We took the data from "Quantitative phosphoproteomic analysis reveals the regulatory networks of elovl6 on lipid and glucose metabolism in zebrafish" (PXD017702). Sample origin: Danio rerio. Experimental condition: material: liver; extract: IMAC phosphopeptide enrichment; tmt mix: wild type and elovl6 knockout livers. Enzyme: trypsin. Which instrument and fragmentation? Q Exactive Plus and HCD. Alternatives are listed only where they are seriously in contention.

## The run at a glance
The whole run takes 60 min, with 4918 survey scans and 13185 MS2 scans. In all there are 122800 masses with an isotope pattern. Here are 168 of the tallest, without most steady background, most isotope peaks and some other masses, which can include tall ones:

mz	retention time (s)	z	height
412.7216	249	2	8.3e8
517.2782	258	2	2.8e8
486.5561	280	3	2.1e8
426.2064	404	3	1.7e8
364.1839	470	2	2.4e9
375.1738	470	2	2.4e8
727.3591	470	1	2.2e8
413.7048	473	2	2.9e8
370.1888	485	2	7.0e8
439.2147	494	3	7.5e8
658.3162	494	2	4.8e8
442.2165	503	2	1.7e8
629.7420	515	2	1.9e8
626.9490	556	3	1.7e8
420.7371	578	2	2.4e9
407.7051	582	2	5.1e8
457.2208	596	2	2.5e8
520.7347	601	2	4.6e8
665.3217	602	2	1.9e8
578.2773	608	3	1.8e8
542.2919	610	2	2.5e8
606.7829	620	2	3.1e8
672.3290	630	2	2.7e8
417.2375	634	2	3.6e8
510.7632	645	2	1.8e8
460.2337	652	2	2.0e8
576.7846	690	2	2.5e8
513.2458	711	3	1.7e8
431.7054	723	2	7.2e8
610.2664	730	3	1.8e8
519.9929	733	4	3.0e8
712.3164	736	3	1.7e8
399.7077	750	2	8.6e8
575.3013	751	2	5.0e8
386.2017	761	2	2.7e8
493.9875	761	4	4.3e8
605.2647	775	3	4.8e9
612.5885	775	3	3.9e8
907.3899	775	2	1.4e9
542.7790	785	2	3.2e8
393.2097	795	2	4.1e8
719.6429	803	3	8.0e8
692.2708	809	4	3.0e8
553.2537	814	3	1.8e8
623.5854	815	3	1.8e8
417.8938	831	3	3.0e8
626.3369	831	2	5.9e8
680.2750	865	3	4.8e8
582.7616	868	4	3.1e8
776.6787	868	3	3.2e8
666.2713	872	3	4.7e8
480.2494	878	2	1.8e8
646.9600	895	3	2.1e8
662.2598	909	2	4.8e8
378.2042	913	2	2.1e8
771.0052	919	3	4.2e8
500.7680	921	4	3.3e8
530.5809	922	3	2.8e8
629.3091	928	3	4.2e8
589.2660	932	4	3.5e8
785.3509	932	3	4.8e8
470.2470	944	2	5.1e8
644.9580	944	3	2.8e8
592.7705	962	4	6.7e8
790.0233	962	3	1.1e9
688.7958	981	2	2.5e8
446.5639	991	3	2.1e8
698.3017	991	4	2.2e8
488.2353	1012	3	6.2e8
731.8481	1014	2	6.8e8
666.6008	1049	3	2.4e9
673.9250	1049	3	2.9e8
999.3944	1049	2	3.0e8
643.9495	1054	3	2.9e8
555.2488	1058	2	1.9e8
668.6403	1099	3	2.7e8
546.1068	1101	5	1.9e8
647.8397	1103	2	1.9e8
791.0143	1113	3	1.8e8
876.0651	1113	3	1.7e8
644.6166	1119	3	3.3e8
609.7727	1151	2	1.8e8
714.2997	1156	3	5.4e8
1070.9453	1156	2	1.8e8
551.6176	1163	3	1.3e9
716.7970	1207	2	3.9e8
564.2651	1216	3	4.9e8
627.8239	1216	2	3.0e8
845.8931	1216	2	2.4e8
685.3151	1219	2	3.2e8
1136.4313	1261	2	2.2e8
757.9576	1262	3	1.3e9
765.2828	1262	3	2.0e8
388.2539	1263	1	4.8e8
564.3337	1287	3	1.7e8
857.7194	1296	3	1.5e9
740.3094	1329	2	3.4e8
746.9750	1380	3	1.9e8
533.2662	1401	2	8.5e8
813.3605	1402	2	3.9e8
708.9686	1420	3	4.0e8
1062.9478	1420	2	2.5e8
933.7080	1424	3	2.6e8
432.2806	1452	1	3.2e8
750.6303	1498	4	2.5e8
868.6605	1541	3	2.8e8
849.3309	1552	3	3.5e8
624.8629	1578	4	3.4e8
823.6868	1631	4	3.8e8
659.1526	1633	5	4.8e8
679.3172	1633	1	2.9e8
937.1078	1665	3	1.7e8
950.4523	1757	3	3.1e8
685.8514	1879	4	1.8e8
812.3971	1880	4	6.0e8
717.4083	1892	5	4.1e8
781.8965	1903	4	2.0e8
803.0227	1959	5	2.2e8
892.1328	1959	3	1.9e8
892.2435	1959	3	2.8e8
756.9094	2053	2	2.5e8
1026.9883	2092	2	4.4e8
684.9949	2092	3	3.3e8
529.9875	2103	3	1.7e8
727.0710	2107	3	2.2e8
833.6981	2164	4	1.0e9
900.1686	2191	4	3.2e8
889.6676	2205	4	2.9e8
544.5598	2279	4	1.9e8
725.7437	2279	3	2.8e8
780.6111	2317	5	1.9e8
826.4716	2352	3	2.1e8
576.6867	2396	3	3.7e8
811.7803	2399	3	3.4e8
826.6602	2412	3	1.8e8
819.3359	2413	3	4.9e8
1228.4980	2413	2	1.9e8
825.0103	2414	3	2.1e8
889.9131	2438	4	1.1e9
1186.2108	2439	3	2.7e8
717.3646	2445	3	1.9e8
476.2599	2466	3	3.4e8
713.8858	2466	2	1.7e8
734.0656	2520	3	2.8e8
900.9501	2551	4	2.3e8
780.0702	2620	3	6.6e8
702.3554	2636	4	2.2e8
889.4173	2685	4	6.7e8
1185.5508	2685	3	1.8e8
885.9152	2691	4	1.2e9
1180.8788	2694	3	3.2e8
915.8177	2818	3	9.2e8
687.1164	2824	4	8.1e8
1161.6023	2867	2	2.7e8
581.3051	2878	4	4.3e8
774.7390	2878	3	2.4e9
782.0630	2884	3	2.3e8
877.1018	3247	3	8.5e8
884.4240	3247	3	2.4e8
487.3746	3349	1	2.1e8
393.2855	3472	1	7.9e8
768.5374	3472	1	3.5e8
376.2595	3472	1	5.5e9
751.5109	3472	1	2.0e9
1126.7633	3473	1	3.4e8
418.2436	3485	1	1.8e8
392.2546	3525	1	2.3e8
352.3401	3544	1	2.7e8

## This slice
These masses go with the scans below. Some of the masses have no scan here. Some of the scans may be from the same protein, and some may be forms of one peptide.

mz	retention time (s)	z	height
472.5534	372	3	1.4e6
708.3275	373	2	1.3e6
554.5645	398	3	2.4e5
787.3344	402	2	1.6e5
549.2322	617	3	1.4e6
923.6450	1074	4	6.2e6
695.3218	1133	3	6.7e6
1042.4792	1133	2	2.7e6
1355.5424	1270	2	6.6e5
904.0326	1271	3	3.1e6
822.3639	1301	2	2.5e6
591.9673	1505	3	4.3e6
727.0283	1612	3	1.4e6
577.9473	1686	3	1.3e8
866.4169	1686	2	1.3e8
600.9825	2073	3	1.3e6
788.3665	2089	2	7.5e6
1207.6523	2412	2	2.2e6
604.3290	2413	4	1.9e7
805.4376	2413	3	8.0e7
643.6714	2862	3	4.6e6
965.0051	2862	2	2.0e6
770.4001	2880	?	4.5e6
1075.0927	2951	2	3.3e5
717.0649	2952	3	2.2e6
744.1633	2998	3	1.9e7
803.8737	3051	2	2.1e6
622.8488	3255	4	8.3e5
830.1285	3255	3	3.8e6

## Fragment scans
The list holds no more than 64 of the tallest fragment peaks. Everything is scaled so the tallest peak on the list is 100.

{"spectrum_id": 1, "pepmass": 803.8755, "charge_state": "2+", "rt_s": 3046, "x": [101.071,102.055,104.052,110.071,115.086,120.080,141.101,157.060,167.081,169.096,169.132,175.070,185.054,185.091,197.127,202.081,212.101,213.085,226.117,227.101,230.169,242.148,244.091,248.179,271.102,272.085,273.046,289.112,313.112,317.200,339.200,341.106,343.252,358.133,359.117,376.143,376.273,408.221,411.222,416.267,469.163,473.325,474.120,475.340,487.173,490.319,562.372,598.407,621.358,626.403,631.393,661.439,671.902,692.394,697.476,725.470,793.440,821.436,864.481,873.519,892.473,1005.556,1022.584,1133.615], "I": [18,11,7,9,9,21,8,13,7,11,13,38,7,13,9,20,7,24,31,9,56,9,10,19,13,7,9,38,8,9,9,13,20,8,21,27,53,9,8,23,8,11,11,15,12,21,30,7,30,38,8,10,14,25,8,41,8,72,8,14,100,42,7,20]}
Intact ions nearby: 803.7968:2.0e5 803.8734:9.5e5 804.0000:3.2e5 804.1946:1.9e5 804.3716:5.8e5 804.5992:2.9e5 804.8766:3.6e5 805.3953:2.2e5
Assigned peaks: 273.046: y2; 474.120: y4; 343.252: b1; 490.319: b2; 621.358: b3; 692.394: b4; 821.436: b5; 892.473: b6; 1005.556: b7; 1133.615: b8; 175.070: y2-98; 289.112: y3-98; 376.143: y4-98; 793.440: a5; 864.481: a6; 101.071: immonium Q; 102.055: immonium E; 104.052: immonium M; 120.080: immonium F; 230.169: tag ion
Top candidate: (tmt)-LFMAEALQSNS(ph)S
How sure: likely
Alternative assignments: (tmt)-LFMAEALQSNSS(ph) (unlikely)
From: Eukaryotic translation initiation factor 3 subunit H-A (eif3ha, Q6AXJ2)

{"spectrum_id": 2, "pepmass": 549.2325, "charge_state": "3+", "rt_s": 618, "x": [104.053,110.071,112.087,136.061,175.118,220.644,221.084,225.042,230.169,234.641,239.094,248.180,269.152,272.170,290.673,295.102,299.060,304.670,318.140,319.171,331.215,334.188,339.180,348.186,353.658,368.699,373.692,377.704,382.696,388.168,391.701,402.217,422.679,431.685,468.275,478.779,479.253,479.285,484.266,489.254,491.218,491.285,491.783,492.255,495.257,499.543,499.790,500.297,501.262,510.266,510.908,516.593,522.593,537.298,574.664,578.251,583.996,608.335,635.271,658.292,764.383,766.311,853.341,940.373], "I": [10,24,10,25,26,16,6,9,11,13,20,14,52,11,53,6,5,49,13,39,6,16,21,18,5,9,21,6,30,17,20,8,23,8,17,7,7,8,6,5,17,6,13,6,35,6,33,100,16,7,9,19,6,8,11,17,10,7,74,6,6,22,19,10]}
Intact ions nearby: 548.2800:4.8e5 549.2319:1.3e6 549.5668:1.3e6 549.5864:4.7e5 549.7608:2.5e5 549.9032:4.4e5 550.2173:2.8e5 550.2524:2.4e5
Assigned peaks: 175.118: y1; 319.171: y3; 491.218: y5; 578.251: y6; 766.311: y8; 853.341: y9; 940.373: y10; 331.215: b1; 468.275: b2; 234.641: b2^2; 635.271: b3; 318.140: b3^2; 353.658: b4^2; 537.298: b3-98; 269.152: b3-98^2; 608.335: b4-98; 304.670: b4-98^2; 348.186: b5-98^2; 388.168: b5-18^2; 391.701: b6-98^2; 431.685: b6-18^2; 104.053: immonium M; 110.071: immonium H; 112.087: immonium R-17; 230.169: tag ion
Top candidate: (tmt)-THS(ph)ASSMGSGDGSR
How sure: confident
Alternative assignments: nothing close
From: Protein NDRG3b isoform X1 (ndrg3b, A0AC58IJ21)

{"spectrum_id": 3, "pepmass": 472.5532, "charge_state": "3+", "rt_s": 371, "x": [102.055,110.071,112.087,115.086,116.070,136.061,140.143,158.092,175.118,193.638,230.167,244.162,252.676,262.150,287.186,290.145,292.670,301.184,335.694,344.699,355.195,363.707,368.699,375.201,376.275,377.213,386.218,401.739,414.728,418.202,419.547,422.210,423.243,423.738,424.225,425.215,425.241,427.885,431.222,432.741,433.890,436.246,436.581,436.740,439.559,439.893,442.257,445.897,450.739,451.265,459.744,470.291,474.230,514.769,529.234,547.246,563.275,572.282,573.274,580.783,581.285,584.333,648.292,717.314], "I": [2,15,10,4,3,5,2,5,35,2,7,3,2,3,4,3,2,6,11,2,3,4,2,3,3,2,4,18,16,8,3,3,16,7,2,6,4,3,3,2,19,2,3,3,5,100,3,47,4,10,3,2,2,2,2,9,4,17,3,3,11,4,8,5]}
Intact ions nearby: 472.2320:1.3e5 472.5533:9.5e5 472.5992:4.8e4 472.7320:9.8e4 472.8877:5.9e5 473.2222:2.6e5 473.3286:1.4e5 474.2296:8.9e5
Assigned peaks: 175.118: y1; 290.145: y2; 418.202: y3; 547.246: y4; 648.292: y5; 193.638: b1^2; 244.162: b2^2; 301.184: b3^2; 158.092: y1-17; 529.234: y4-18; 717.314: y6-98; 470.291: b2-17; 584.333: b3-17; 292.670: b3-17^2; 335.694: b4-98^2; 386.218: b5-98^2; 450.739: b6-98^2; 514.769: b7-98^2; 572.282: b8-98^2; 439.893: prec-98^3; 102.055: immonium E; 112.087: immonium R-17; 230.167: tag ion
Top candidate: (tmt)-RTNS(ph)TEQDR
How sure: probable
Alternative assignments: nothing close
From: WD repeat-containing protein 37 (wdr37, A0A8M3AVV6)

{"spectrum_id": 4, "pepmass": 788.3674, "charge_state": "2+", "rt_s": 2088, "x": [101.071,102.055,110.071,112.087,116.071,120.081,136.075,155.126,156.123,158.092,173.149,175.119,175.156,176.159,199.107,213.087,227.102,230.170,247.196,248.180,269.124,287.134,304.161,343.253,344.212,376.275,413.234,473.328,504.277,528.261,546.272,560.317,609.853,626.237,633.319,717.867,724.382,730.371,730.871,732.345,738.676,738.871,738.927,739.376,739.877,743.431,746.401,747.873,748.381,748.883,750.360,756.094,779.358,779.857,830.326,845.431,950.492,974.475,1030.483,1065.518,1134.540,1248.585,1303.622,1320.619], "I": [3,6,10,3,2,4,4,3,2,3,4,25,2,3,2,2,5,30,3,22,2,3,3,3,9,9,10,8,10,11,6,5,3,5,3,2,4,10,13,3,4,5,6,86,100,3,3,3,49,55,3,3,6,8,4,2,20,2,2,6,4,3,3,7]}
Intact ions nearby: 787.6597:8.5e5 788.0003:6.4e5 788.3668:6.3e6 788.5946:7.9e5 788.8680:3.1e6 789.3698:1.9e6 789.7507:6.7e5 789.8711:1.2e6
Assigned peaks: 175.119: y1; 304.161: y2; 504.277: y4; 633.319: y5; 746.401: y6; 950.492: y8; 1065.518: y9; 344.212: b1; 626.237: b3; 830.326: b5; 158.092: y1-17; 287.134: y2-17; 1134.540: y10-98; 413.234: b2-98; 528.261: b3-98; 732.345: b5-98; 845.431: b6-98; 974.475: b7-98; 1303.622: b10-98; 739.376: prec-98^2; 779.358: prec-18^2; 779.857: prec-17^2; 102.055: immonium E; 112.087: immonium R-17; 120.081: immonium F; 230.170: tag ion; 739.877: prec-98^2 M+1
Top candidate: (tmt)-NS(ph)DGFIETVER
How sure: confident
Alternative assignments: nothing close
From: Nicotinamide phosphoribosyltransferase (nampt2, F1RDZ8)

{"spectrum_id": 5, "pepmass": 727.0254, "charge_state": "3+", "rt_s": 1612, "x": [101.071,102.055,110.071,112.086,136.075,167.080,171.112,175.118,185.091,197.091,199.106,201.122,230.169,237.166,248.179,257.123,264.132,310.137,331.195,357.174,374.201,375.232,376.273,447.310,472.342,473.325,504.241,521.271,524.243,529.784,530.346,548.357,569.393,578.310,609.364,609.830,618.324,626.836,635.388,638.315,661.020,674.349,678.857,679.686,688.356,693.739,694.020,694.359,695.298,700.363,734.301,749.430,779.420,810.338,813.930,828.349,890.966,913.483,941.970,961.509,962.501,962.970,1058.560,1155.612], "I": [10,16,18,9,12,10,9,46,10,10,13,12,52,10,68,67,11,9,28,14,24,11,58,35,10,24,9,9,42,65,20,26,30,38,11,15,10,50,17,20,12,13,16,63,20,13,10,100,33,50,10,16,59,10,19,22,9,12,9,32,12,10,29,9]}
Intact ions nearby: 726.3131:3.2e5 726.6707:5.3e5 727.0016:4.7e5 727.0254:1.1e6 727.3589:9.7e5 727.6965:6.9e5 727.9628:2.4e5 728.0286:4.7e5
Assigned peaks: 376.273: y1; 447.310: y2; 548.357: y3; 635.388: y4; 749.430: y5; 961.509: y7; 1058.560: y8; 529.784: y8^2; 1155.612: y9; 578.310: y9^2; 626.836: y10^2; 530.346: y3-18; 521.271: y8-17^2; 618.324: y10-17^2; 694.359: prec-98^3; 310.137: PPD internal; 504.241: PPPPD internal; 230.169: tag ion
Top candidate: (tmt)-S(ph)PTAC(cam)TPPPPDNSTAK(tmt)
How sure: possible
Alternative assignments: (tmt)-SPTAC(cam)T(ph)PPPPDNSTAK(tmt) (unlikely); (tmt)-SPT(ph)AC(cam)TPPPPDNSTAK(tmt) (unlikely)
From: CTTNBP2 N-terminal like b isoform 2 (cttnbp2nlb, A0AB40E9R1)

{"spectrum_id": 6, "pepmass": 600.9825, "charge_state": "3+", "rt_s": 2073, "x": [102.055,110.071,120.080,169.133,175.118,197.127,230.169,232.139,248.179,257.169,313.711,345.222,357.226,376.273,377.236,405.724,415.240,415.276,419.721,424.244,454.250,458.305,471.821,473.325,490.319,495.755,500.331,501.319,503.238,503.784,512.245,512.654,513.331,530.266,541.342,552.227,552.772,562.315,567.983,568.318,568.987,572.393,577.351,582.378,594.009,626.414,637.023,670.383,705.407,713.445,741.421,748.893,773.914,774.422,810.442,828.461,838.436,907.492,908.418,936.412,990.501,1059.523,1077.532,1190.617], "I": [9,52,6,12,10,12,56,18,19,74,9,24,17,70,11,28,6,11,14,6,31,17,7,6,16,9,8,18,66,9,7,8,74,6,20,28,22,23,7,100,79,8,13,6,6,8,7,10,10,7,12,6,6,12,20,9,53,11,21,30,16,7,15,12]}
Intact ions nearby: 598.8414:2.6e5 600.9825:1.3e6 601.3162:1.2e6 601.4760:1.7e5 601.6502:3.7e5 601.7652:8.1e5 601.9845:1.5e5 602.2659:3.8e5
Assigned peaks: 376.273: y1; 513.331: y2; 257.169: y2^2; 626.414: y3; 313.711: y3^2; 713.445: y4; 357.226: y4^2; 377.236: b1; 490.319: b2; 577.351: b3; 705.407: b4; 990.501: b7-98; 1077.532: b8-98; 1190.617: b9-98; 568.318: prec-98^3; 110.071: immonium H; 120.080: immonium F; 230.169: tag ion
Top candidate: (tmt)-FLSQS(ph)TDSLHK(tmt)
How sure: likely
Alternative assignments: (tmt)-FLSQST(ph)DSLHK(tmt) (unlikely)
From: A-kinase anchor protein 13 isoform X1 (akap13, A0A8M3AWE0)

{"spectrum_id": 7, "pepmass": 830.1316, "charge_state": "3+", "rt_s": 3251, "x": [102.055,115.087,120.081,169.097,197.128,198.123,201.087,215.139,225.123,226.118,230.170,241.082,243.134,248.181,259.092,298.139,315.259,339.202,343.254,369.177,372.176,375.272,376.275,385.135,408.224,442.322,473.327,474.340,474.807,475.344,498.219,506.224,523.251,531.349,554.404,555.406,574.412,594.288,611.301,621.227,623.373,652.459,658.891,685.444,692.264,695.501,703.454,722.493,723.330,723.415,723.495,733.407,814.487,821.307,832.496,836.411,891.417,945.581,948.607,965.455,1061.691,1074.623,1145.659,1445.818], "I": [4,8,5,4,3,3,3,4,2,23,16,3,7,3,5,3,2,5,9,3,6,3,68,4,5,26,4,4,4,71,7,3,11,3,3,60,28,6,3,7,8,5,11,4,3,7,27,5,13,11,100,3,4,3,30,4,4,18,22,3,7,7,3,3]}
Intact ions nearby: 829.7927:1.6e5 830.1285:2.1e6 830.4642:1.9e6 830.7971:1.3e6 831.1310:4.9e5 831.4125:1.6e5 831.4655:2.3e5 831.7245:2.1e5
Assigned peaks: 376.275: y1; 475.344: y2; 574.412: y3; 703.454: y4; 832.496: y5; 945.581: y6; 1074.623: y7; 1145.659: y8; 343.254: b1; 442.322: b2; 555.406: b3; 652.459: b4; 723.495: b5; 948.607: b7; 1061.691: b8; 685.444: y4-18; 814.487: y5-18; 1445.818: b12-98; 315.259: a1; 695.501: a5; 169.097: PA internal; 198.123: PQ-28 internal; 201.087: AE internal; 215.139: EL-28 internal; 225.123: EL-18 internal; 226.118: PQ internal; 241.082: EE-18 internal; 243.134: EL internal; 259.092: EE internal; 339.202: PQI internal; 372.176: ELE internal; 621.227: PQIS(ph)D internal; 692.264: PQIS(ph)DA internal; 102.055: immonium E; 230.170: tag ion
Top candidate: (tmt)-LVLPAPQIS(ph)DAELEEVVK(tmt)
How sure: confident
Alternative assignments: nothing close
From: Cell division cycle 5-like protein isoform X1 (cdc5l, A0AC58HMF3)

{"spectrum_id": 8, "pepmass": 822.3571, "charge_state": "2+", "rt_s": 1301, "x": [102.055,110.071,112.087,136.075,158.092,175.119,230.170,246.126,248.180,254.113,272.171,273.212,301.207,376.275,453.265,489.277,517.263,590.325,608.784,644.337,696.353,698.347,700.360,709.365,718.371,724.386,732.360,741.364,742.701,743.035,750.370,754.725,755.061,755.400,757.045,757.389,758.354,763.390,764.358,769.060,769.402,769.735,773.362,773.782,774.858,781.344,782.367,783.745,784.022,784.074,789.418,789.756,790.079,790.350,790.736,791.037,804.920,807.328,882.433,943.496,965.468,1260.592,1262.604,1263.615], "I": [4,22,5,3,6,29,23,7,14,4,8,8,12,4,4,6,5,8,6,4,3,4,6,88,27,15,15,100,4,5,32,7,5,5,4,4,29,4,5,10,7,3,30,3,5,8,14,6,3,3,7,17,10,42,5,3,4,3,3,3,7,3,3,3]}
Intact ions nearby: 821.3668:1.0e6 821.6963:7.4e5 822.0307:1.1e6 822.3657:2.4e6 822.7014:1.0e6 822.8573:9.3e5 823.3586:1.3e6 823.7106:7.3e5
Assigned peaks: 175.119: y1; 489.277: y5; 590.325: y6; 882.433: y8; 301.207: b1; 158.092: y1-17; 965.468: y9-64; 517.263: b3-98; 273.212: a1; 773.362: prec-98^2; 790.350: prec-64^2; 102.055: immonium E; 112.087: immonium R-17; 136.075: immonium Y; 230.170: tag ion
Top candidate: (tmt)-AM(ox)S(ph)M(ox)YETGSGLR
How sure: probable
Alternative assignments: nothing close
From: Zgc:158416 (git2b, A1L1V5)

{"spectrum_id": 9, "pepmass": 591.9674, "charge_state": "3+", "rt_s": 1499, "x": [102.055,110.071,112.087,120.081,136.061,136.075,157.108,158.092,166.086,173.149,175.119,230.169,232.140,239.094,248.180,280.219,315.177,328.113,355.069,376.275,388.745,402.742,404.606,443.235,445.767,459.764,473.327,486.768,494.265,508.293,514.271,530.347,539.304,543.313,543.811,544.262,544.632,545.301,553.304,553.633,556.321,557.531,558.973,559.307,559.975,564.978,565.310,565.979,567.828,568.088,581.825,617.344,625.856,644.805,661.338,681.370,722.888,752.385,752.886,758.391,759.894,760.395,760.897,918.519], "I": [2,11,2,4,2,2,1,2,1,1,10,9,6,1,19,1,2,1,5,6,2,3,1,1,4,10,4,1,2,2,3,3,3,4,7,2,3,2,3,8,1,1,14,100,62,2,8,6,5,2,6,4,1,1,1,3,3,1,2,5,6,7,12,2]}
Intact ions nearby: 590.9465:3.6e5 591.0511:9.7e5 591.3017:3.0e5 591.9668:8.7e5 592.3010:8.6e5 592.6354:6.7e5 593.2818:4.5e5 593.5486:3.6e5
Assigned peaks: 175.119: y1; 232.140: y2; 402.742: b3^2; 918.519: b4; 459.764: b4^2; 508.293: b5^2; 581.825: b6^2; 617.344: b7^2; 681.370: b8^2; 157.108: y1-18; 158.092: y1-17; 315.177: y3-98; 443.235: y4-98; 514.271: y5-98; 661.338: y6-98; 758.391: y7-98; 722.888: b9-98^2; 559.307: prec-98^3; 112.087: immonium R-17; 120.081: immonium F; 230.169: tag ion
Top candidate: (tmt)-K(tmt)GC(cam)NPFAQT(ph)GR
How sure: confident
Alternative assignments: nothing close
From: Rhophilin-2 (rhpn2, Q6TNR1)

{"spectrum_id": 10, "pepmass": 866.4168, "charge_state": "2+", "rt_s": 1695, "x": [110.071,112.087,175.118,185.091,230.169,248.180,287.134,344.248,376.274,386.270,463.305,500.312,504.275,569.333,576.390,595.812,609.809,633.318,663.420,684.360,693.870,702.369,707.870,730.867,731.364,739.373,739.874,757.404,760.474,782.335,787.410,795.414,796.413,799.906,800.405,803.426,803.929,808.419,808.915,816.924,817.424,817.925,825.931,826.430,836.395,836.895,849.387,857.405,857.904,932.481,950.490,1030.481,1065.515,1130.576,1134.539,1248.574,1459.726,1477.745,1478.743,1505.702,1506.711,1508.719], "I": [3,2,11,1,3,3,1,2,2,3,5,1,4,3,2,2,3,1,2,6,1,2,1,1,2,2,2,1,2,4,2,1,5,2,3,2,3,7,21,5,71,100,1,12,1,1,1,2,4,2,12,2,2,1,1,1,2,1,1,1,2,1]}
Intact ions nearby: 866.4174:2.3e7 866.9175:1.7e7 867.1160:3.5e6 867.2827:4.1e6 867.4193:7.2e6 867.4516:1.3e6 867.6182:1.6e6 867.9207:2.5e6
Relative to scan 4, this peptide measures about 156.10 Da heavier. Shared peaks include scan 4's y1, y4, y5, y8 and y9. Moved by the same mass: that scan's b1 to 500.312 (b2 here), b3 to 782.335 (b4 here).
Assigned peaks: 175.118: y1; 504.275: y4; 633.318: y5; 950.490: y8; 1065.515: y9; 386.270: b1; 500.312: b2; 782.335: b4; 287.134: y2-17; 932.481: y8-18; 1134.539: y10-98; 1248.574: y11-98; 569.333: b3-98; 684.360: b4-98; 1130.576: b8-98; 1459.726: b11-98; 817.424: prec-98^2; 857.405: prec-18^2; 857.904: prec-17^2; 112.087: immonium R-17; 230.169: tag ion; 817.925: prec-98^2 M+1
Top candidate: (tmt)-RNS(ph)DGFIETVER
How sure: confident
Alternative assignments: nothing close
From: Nicotinamide phosphoribosyltransferase (nampt2, F1RDZ8)

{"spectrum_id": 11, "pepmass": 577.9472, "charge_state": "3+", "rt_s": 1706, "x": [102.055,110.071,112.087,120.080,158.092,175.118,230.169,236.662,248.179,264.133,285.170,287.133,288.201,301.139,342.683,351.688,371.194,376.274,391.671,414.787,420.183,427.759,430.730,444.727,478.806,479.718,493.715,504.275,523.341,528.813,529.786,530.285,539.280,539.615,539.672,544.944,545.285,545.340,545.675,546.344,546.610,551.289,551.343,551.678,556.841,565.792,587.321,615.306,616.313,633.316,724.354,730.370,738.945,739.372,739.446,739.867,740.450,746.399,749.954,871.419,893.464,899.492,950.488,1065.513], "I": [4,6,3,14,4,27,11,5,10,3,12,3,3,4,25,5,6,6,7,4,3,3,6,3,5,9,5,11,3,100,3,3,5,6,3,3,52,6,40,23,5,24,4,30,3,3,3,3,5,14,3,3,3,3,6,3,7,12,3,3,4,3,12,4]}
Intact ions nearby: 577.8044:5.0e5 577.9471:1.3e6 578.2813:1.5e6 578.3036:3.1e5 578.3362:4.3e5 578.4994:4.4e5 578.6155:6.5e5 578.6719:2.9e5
The same neutral mass as scan 10, in a different charge state and at about the same time. Shared peaks include that scan's y1, y4, y5, y8 and y9.
Assigned peaks: 175.118: y1; 504.275: y4; 633.316: y5; 746.399: y6; 893.464: y7; 950.488: y8; 1065.513: y9; 391.671: b4^2; 420.183: b5^2; 493.715: b6^2; 158.092: y1-17; 287.133: y2-17; 615.306: y5-18; 285.170: b3-98^2; 342.683: b4-98^2; 371.194: b5-98^2; 444.727: b6-98^2; 565.792: b8-98^2; 616.313: b9-98^2; 730.370: b11-98^2; 545.285: prec-98^3; 102.055: immonium E; 112.087: immonium R-17; 120.080: immonium F; 230.169: tag ion
Top candidate: (tmt)-RNS(ph)DGFIETVER
How sure: confident
Alternative assignments: nothing close
From: Nicotinamide phosphoribosyltransferase (nampt2, F1RDZ8)

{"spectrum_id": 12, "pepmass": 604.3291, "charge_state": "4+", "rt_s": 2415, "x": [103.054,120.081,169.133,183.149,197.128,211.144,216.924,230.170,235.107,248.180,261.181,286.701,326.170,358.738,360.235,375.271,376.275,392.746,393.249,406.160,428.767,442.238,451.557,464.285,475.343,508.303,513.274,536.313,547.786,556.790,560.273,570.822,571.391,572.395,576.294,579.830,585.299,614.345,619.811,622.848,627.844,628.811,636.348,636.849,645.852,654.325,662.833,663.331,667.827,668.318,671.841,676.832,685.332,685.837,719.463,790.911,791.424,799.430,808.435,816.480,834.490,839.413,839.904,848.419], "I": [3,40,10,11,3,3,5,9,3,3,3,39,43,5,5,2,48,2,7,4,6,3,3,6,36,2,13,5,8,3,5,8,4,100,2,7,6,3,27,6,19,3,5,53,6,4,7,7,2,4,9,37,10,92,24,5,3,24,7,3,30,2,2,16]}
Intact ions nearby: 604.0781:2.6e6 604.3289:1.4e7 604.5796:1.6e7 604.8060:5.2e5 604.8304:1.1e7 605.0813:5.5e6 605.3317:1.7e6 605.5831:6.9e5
Assigned peaks: 376.275: y1; 475.343: y2; 572.395: y3; 286.701: y3^2; 719.463: y4; 360.235: y4^2; 834.490: y5; 358.738: b2^2; 442.238: b3^2; 513.274: b5^2; 556.790: b6^2; 585.299: b7^2; 628.811: b8^2; 685.837: b9^2; 790.911: b11^2; 848.419: b12^2; 816.480: y5-18; 614.345: y9-18^2; 393.249: b3-98^2; 428.767: b4-98^2; 464.285: b5-98^2; 547.786: b6-18^2; 536.313: b7-98^2; 576.294: b7-18^2; 619.811: b8-18^2; 636.849: b9-98^2; 676.832: b9-18^2; 799.430: b12-98^2; 839.413: b12-18^2; 839.904: b12-17^2; 169.133: PV-28 internal; 183.149: PL-28 internal; 197.128: PV internal; 211.144: PL internal; 326.170: PLD internal; 120.081: immonium F; 230.170: tag ion
Top candidate: (tmt)-K(tmt)ES(ph)AASGSNPLDFPVK(tmt)
How sure: confident
Alternative assignments: nothing close
From: Eukaryotic translation initiation factor 3 subunit H-A (eif3ha, Q6AXJ2)

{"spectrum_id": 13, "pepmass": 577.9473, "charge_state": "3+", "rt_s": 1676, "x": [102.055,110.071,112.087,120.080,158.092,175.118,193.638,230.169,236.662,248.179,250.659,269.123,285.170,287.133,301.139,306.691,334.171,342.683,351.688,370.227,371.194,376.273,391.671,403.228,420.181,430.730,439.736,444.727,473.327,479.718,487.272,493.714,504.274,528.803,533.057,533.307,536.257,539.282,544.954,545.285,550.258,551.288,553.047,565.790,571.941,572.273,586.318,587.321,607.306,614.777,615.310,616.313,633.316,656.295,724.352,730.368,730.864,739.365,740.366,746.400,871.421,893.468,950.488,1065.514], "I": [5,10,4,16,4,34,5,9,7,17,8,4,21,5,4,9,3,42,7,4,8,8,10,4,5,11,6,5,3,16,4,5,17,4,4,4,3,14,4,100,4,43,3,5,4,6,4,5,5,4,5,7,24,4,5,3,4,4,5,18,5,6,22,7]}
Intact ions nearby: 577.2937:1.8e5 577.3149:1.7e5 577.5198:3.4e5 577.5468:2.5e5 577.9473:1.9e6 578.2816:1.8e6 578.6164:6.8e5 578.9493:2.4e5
Same precursor as scan 11. Shared peaks include that scan's b6^2, y1, y4, y5, y6, y7, y8 and y9.
Assigned peaks: 175.118: y1; 403.228: y3; 504.274: y4; 633.316: y5; 746.400: y6; 893.468: y7; 950.488: y8; 1065.514: y9; 193.638: b1^2; 250.659: b2^2; 391.671: b4^2; 420.181: b5^2; 493.714: b6^2; 550.258: b7^2; 614.777: b8^2; 158.092: y1-17; 287.133: y2-17; 615.310: y5-18; 285.170: b3-98^2; 342.683: b4-98^2; 371.194: b5-98^2; 444.727: b6-98^2; 565.790: b8-98^2; 616.313: b9-98^2; 656.295: b9-18^2; 730.368: b11-98^2; 545.285: prec-98^3; 571.941: prec-18^3; 572.273: prec-17^3; 102.055: immonium E; 112.087: immonium R-17; 120.080: immonium F; 230.169: tag ion; 730.864: b11-98^2 M+1
Top candidate: (tmt)-RNS(ph)DGFIETVER
How sure: confident
Alternative assignments: nothing close
From: Nicotinamide phosphoribosyltransferase (nampt2, F1RDZ8)

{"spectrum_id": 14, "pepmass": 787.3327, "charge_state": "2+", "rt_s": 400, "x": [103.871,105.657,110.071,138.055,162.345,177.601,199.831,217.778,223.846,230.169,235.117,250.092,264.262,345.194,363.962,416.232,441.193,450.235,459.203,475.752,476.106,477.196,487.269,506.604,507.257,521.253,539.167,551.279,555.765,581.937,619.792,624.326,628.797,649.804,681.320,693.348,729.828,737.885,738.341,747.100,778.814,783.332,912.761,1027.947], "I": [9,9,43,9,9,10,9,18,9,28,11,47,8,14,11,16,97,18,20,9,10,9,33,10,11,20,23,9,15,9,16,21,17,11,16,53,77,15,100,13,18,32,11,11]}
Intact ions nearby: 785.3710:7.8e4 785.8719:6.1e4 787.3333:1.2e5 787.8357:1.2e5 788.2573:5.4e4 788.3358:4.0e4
Assigned peaks: no assignments
Top candidate: no confident match

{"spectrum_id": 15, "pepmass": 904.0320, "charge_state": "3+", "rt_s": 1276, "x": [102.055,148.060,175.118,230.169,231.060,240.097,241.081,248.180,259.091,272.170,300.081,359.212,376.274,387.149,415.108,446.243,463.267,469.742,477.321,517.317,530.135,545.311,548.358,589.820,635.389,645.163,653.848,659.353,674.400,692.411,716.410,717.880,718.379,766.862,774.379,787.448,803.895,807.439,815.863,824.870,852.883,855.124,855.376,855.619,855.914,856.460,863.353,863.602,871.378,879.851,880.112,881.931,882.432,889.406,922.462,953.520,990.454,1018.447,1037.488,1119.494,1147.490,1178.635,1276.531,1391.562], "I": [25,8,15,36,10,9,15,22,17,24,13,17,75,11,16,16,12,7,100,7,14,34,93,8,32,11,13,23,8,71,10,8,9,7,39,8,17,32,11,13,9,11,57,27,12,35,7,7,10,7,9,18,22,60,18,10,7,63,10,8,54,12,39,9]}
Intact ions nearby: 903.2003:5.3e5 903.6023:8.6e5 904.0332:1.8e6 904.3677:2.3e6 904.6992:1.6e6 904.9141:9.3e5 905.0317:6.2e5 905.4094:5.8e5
Assigned peaks: 376.274: y1; 477.321: y2; 548.358: y3; 635.389: y4; 692.411: y5; 807.439: y6; 922.462: y7; 1037.488: y8; 359.212: b1; 446.243: b2; 545.311: b3; 659.353: b4; 774.379: b5; 889.406: b6; 1018.447: b7; 1147.490: b8; 1276.531: b9; 1391.562: b10; 674.400: y5-18; 517.317: a3; 990.454: a7; 1119.494: a8; 231.060: DD internal; 241.081: EE-18 internal; 259.091: EE internal; 102.055: immonium E; 230.169: tag ion
Top candidate: (tmt)-ESVNDDEEEDS(ph)DDDDGSATK(tmt)
How sure: confident
Alternative assignments: nothing close
From: Si:dkeyp-55f12.3 (si:dkeyp-55f12.3, A4FUK3)

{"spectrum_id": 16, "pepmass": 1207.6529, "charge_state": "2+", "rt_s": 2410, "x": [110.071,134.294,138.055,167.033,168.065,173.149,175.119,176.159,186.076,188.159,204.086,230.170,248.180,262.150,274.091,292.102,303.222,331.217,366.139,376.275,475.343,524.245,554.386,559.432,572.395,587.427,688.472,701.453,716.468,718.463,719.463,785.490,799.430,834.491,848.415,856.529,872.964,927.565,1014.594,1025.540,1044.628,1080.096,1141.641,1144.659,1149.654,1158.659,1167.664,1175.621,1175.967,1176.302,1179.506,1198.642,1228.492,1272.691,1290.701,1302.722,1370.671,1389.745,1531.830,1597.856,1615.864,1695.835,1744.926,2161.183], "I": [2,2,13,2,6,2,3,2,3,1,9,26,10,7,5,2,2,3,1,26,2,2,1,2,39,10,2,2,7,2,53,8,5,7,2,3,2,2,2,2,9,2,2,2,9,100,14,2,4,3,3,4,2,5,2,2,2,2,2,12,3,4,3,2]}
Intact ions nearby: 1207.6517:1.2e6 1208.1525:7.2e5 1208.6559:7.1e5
The same neutral mass as scan 12, in a different charge state and at about the same time. Shared peaks include that scan's b12^2, y1, y2, y3, y4 and y5.
Assigned peaks: 376.275: y1; 475.343: y2; 572.395: y3; 719.463: y4; 834.491: y5; 1044.628: y7; 1158.659: y8; 1302.722: y10; 1389.745: y11; 1531.830: y13; 587.427: b1; 716.468: b2; 1025.540: b5; 1370.671: b9; 1695.835: b12; 848.415: b12^2; 554.386: y3-18; 701.453: y4-18; 1141.641: y8-17; 785.490: b3-98; 856.529: b4-98; 927.565: b5-98; 1014.594: b6-98; 1272.691: b9-98; 1597.856: b12-98; 799.430: b12-98^2; 1744.926: b13-98; 872.964: b13-98^2; 559.432: a1; 688.472: a2; 1198.642: prec-18^2; 230.170: tag ion
Top candidate: (tmt)-K(tmt)ES(ph)AASGSNPLDFPVK(tmt)
How sure: confident
Alternative assignments: nothing close
From: Eukaryotic translation initiation factor 3 subunit H-A (eif3ha, Q6AXJ2)

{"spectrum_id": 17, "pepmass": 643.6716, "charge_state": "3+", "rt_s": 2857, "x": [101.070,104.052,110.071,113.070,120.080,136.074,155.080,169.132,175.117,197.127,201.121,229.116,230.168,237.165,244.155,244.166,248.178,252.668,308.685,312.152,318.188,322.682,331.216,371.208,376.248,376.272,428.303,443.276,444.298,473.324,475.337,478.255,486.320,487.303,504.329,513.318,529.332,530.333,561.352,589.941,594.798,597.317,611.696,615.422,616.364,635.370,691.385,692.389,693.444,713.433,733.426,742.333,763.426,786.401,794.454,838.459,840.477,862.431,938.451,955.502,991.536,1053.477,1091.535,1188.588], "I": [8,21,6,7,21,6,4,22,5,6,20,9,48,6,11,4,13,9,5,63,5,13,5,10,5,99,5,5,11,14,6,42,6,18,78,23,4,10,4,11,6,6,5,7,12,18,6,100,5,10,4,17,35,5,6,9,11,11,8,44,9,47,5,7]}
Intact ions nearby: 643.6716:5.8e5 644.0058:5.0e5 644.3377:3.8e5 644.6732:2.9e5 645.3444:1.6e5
Assigned peaks: 376.272: y1; 504.329: y2; 252.668: y2^2; 635.370: y3; 318.188: y3^2; 692.389: y4; 763.426: y5; 991.536: y7; 331.216: b1; 444.298: b2; 742.333: b4; 938.451: b6; 1053.477: b7; 486.320: y2-18; 487.303: y2-17; 244.155: y2-17^2; 513.318: b3-98; 840.477: b6-98; 955.502: b7-98; 169.132: PV-28 internal; 197.127: PV internal; 201.121: DI-28 internal; 229.116: DI internal; 312.152: PVD internal; 101.070: immonium Q; 104.052: immonium M; 230.168: tag ion
Top candidate: (tmt)-TIS(ph)MPVDIAGMQK(tmt)
How sure: confident
Alternative assignments: nothing close
From: lysophospholipase (pnpla6, A0A8M2B6R2)

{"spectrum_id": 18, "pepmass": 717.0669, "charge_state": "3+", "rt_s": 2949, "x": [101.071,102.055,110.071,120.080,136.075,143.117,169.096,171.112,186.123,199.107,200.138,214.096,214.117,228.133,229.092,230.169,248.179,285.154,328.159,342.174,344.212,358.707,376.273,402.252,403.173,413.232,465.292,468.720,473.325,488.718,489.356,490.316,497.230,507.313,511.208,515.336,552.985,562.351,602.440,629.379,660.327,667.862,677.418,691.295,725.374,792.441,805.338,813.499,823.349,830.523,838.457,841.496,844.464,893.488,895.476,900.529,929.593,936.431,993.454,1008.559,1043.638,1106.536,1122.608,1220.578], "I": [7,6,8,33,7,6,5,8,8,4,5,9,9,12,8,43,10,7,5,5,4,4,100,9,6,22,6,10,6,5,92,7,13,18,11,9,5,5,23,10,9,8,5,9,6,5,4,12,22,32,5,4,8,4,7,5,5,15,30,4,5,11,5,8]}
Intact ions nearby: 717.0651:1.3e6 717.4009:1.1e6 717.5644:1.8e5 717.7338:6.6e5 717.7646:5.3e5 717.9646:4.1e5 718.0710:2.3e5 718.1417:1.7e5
Assigned peaks: 376.273: y1; 489.356: y2; 602.440: y3; 830.523: y5; 929.593: y6; 1043.638: y7; 344.212: b1; 511.208: b2; 823.349: b5; 936.431: b6; 993.454: b7; 1106.536: b8; 1220.578: b9; 813.499: y5-17; 413.232: b2-98; 691.295: b4-18; 725.374: b5-98; 805.338: b5-18; 838.457: b6-98; 895.476: b7-98; 1008.559: b8-98; 1122.608: b9-98; 143.117: LG-28 internal; 171.112: LG internal; 186.123: NV-28 internal; 199.107: PT internal; 200.138: NL-28 internal; 214.117: NV internal; 228.133: NL internal; 229.092: NN internal; 285.154: NLG internal; 328.159: NVN internal; 342.174: NNL internal; 230.169: tag ion
Top candidate: (tmt)-NS(ph)PTNLGLNVNNLLK(tmt)
How sure: confident
Alternative assignments: nothing close
From: Protein Tob1a (tob1a, Q7SZR1)

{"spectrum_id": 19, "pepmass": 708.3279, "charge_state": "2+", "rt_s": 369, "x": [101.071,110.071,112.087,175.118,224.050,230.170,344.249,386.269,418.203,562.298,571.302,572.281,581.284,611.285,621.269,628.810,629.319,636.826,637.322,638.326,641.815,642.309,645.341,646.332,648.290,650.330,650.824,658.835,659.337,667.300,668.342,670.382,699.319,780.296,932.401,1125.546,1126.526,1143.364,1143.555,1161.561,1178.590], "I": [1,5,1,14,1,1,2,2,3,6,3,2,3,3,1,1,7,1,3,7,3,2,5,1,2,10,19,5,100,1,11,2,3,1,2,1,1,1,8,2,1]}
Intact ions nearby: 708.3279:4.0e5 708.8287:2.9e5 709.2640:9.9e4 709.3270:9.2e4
The same neutral mass as scan 3, in a different charge state and at about the same time. Shared peaks include scan 3's y1, y3 and y5.
Assigned peaks: 175.118: y1; 418.203: y3; 648.290: y5; 386.269: b1; 621.269: b8^2; 932.401: y8-98; 670.382: b4-98; 1143.555: b8-98; 572.281: b8-98^2; 659.337: prec-98^2; 699.319: prec-18^2; 101.071: immonium Q; 112.087: immonium R-17; 230.170: tag ion
Top candidate: (tmt)-RTNS(ph)TEQDR
How sure: likely
Alternative assignments: (tmt)-RT(ph)NSTEQDR (unlikely)
From: WD repeat-containing protein 37 (wdr37, A0A8M3AVV6)

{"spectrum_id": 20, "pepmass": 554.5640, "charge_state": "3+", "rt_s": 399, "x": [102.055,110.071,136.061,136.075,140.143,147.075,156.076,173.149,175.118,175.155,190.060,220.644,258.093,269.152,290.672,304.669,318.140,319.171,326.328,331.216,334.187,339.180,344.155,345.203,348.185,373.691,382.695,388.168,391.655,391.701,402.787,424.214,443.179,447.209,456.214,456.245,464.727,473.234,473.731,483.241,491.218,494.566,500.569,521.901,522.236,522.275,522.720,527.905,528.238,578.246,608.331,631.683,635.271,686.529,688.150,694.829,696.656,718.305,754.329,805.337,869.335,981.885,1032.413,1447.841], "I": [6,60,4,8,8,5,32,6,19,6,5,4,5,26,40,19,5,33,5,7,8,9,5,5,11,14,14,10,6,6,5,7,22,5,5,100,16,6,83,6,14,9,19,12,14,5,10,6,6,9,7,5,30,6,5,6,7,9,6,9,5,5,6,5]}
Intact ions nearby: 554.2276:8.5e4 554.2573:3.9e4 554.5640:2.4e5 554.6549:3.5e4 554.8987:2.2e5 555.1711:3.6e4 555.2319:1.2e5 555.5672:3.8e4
Against scan 2, this peptide measures about 15.99 Da heavier. The peaks in common include scan 2's b1, b3, b3^2, y1, y3, y5 and y6. Moved by the same mass: that scan's y9 to 869.335.
Assigned peaks: 175.118: y1; 319.171: y3; 491.218: y5; 578.246: y6; 391.655: y8^2; 869.335: y9; 331.216: b1; 635.271: b3; 318.140: b3^2; 718.305: y8-64; 805.337: y9-64; 269.152: b3-98^2; 608.331: b4-98; 304.669: b4-98^2; 348.185: b5-98^2; 388.168: b5-18^2; 391.701: b6-98^2; 521.901: prec-98^3; 110.071: immonium H; 522.236: prec-98^3 M+1
Top candidate: (tmt)-THS(ph)ASSM(ox)GSGDGSR
How sure: probable
Alternative assignments: (tmt)-T(ph)HSASSM(ox)GSGDGSR (unlikely)
From: Protein NDRG3b isoform X1 (ndrg3b, A0AC58IJ21)

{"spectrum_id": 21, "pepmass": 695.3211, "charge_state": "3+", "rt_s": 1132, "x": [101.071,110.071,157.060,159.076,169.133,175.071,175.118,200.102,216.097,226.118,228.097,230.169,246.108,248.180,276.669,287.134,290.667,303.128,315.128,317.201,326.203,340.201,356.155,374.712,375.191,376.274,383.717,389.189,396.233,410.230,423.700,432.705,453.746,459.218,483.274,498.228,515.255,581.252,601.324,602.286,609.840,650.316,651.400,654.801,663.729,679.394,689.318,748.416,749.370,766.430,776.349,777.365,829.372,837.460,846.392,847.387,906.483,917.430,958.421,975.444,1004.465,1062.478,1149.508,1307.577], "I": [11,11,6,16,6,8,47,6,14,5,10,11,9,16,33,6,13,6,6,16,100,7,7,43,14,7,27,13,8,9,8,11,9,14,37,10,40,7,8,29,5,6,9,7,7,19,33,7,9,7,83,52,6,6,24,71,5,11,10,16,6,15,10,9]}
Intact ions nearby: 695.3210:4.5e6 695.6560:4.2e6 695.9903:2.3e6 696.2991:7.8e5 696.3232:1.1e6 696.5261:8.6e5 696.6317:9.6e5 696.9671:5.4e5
Assigned peaks: 175.118: y1; 515.255: y4; 602.286: y5; 689.318: y6; 776.349: y7; 847.387: y8; 975.444: y9; 1062.478: y10; 1149.508: y11; 1307.577: y13; 317.201: b1; 581.252: b3; 777.365: b5; 498.228: y4-17; 829.372: y8-18; 958.421: y9-17; 483.274: b3-98; 679.394: b5-98; 766.430: b6-98; 846.392: b6-18; 837.460: b7-98; 917.430: b7-18; 1004.465: b8-18; 157.060: SS-18 internal; 159.076: SA internal; 175.071: SS internal; 200.102: QA internal; 216.097: SQ internal; 226.118: PQ internal; 228.097: SAS-18 internal; 246.108: SAS internal; 287.134: SQA internal; 303.128: SSQ internal; 101.071: immonium Q; 230.169: tag ion
Top candidate: (tmt)-SPS(ph)PVSASSQASSSPQDR
How sure: confident
Alternative assignments: nothing close
From: RB1-inducible coiled-coil protein 1 (rb1cc1, A0AC58IS89)

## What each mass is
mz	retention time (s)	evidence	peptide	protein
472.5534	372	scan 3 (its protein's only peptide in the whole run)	(tmt)-RTNS(ph)TEQDR	wdr37 (rests on one peptide)
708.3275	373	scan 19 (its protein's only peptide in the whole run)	(tmt)-RTNS(ph)TEQDR (site uncertain)	wdr37 (rests on one peptide)
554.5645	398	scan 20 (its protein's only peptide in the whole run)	(tmt)-THS(ph)ASSM(ox)GSGDGSR (site uncertain)	ndrg3b (rests on one peptide)
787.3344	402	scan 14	unknown	-
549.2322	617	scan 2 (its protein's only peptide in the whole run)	(tmt)-THS(ph)ASSMGSGDGSR	ndrg3b (rests on one peptide)
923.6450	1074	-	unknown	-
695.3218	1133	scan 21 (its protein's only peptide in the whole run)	(tmt)-SPS(ph)PVSASSQASSSPQDR	rb1cc1 (rests on one peptide)
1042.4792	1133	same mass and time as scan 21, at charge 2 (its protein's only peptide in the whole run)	(tmt)-SPS(ph)PVSASSQASSSPQDR	rb1cc1 (rests on one peptide)
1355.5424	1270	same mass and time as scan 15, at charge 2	(tmt)-ESVNDDEEEDS(ph)DDDDGSATK(tmt)	si:dkeyp-55f12.3
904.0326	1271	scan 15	(tmt)-ESVNDDEEEDS(ph)DDDDGSATK(tmt)	si:dkeyp-55f12.3
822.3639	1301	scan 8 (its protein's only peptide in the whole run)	(tmt)-AM(ox)S(ph)M(ox)YETGSGLR	git2b (rests on one peptide)
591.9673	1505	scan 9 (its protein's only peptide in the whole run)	(tmt)-K(tmt)GC(cam)NPFAQT(ph)GR	rhpn2 (rests on one peptide)
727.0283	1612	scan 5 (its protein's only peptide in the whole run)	(tmt)-S(ph)PTAC(cam)TPPPPDNSTAK(tmt) (site uncertain)	cttnbp2nlb (rests on one peptide)
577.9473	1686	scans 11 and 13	(tmt)-RNS(ph)DGFIETVER	nampt2
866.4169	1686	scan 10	(tmt)-RNS(ph)DGFIETVER	nampt2
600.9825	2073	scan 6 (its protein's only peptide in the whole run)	(tmt)-FLSQS(ph)TDSLHK(tmt) (site uncertain)	akap13 (rests on one peptide)
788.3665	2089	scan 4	(tmt)-NS(ph)DGFIETVER	nampt2
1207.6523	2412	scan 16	(tmt)-K(tmt)ES(ph)AASGSNPLDFPVK(tmt)	eif3ha
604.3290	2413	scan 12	(tmt)-K(tmt)ES(ph)AASGSNPLDFPVK(tmt)	eif3ha
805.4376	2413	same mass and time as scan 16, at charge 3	(tmt)-K(tmt)ES(ph)AASGSNPLDFPVK(tmt)	eif3ha
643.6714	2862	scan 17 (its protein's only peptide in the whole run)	(tmt)-TIS(ph)MPVDIAGMQK(tmt)	pnpla6 (rests on one peptide)
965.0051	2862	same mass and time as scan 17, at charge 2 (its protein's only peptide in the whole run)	(tmt)-TIS(ph)MPVDIAGMQK(tmt)	pnpla6 (rests on one peptide)
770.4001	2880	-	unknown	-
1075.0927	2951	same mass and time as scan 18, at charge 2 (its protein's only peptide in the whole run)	(tmt)-NS(ph)PTNLGLNVNNLLK(tmt)	tob1a (rests on one peptide)
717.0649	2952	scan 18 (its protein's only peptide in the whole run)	(tmt)-NS(ph)PTNLGLNVNNLLK(tmt)	tob1a (rests on one peptide)
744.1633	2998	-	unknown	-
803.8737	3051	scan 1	(tmt)-LFMAEALQSNS(ph)S (site uncertain)	eif3ha
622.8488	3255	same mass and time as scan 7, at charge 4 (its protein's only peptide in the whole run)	(tmt)-LVLPAPQIS(ph)DAELEEVVK(tmt)	cdc5l (rests on one peptide)
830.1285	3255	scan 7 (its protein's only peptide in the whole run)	(tmt)-LVLPAPQIS(ph)DAELEEVVK(tmt)	cdc5l (rests on one peptide)

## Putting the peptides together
- Scans 1, 12 and 16: 2 peptides of Eukaryotic translation initiation factor 3 subunit H-A (eif3ha, Q6AXJ2). These scans cover residues 5-20 and 324-335 of its 335 residues.
- Scans 4, 10, 11 and 13: 2 peptides of Nicotinamide phosphoribosyltransferase (nampt2, F1RDZ8). These scans cover residues 423-434 of its 498 residues.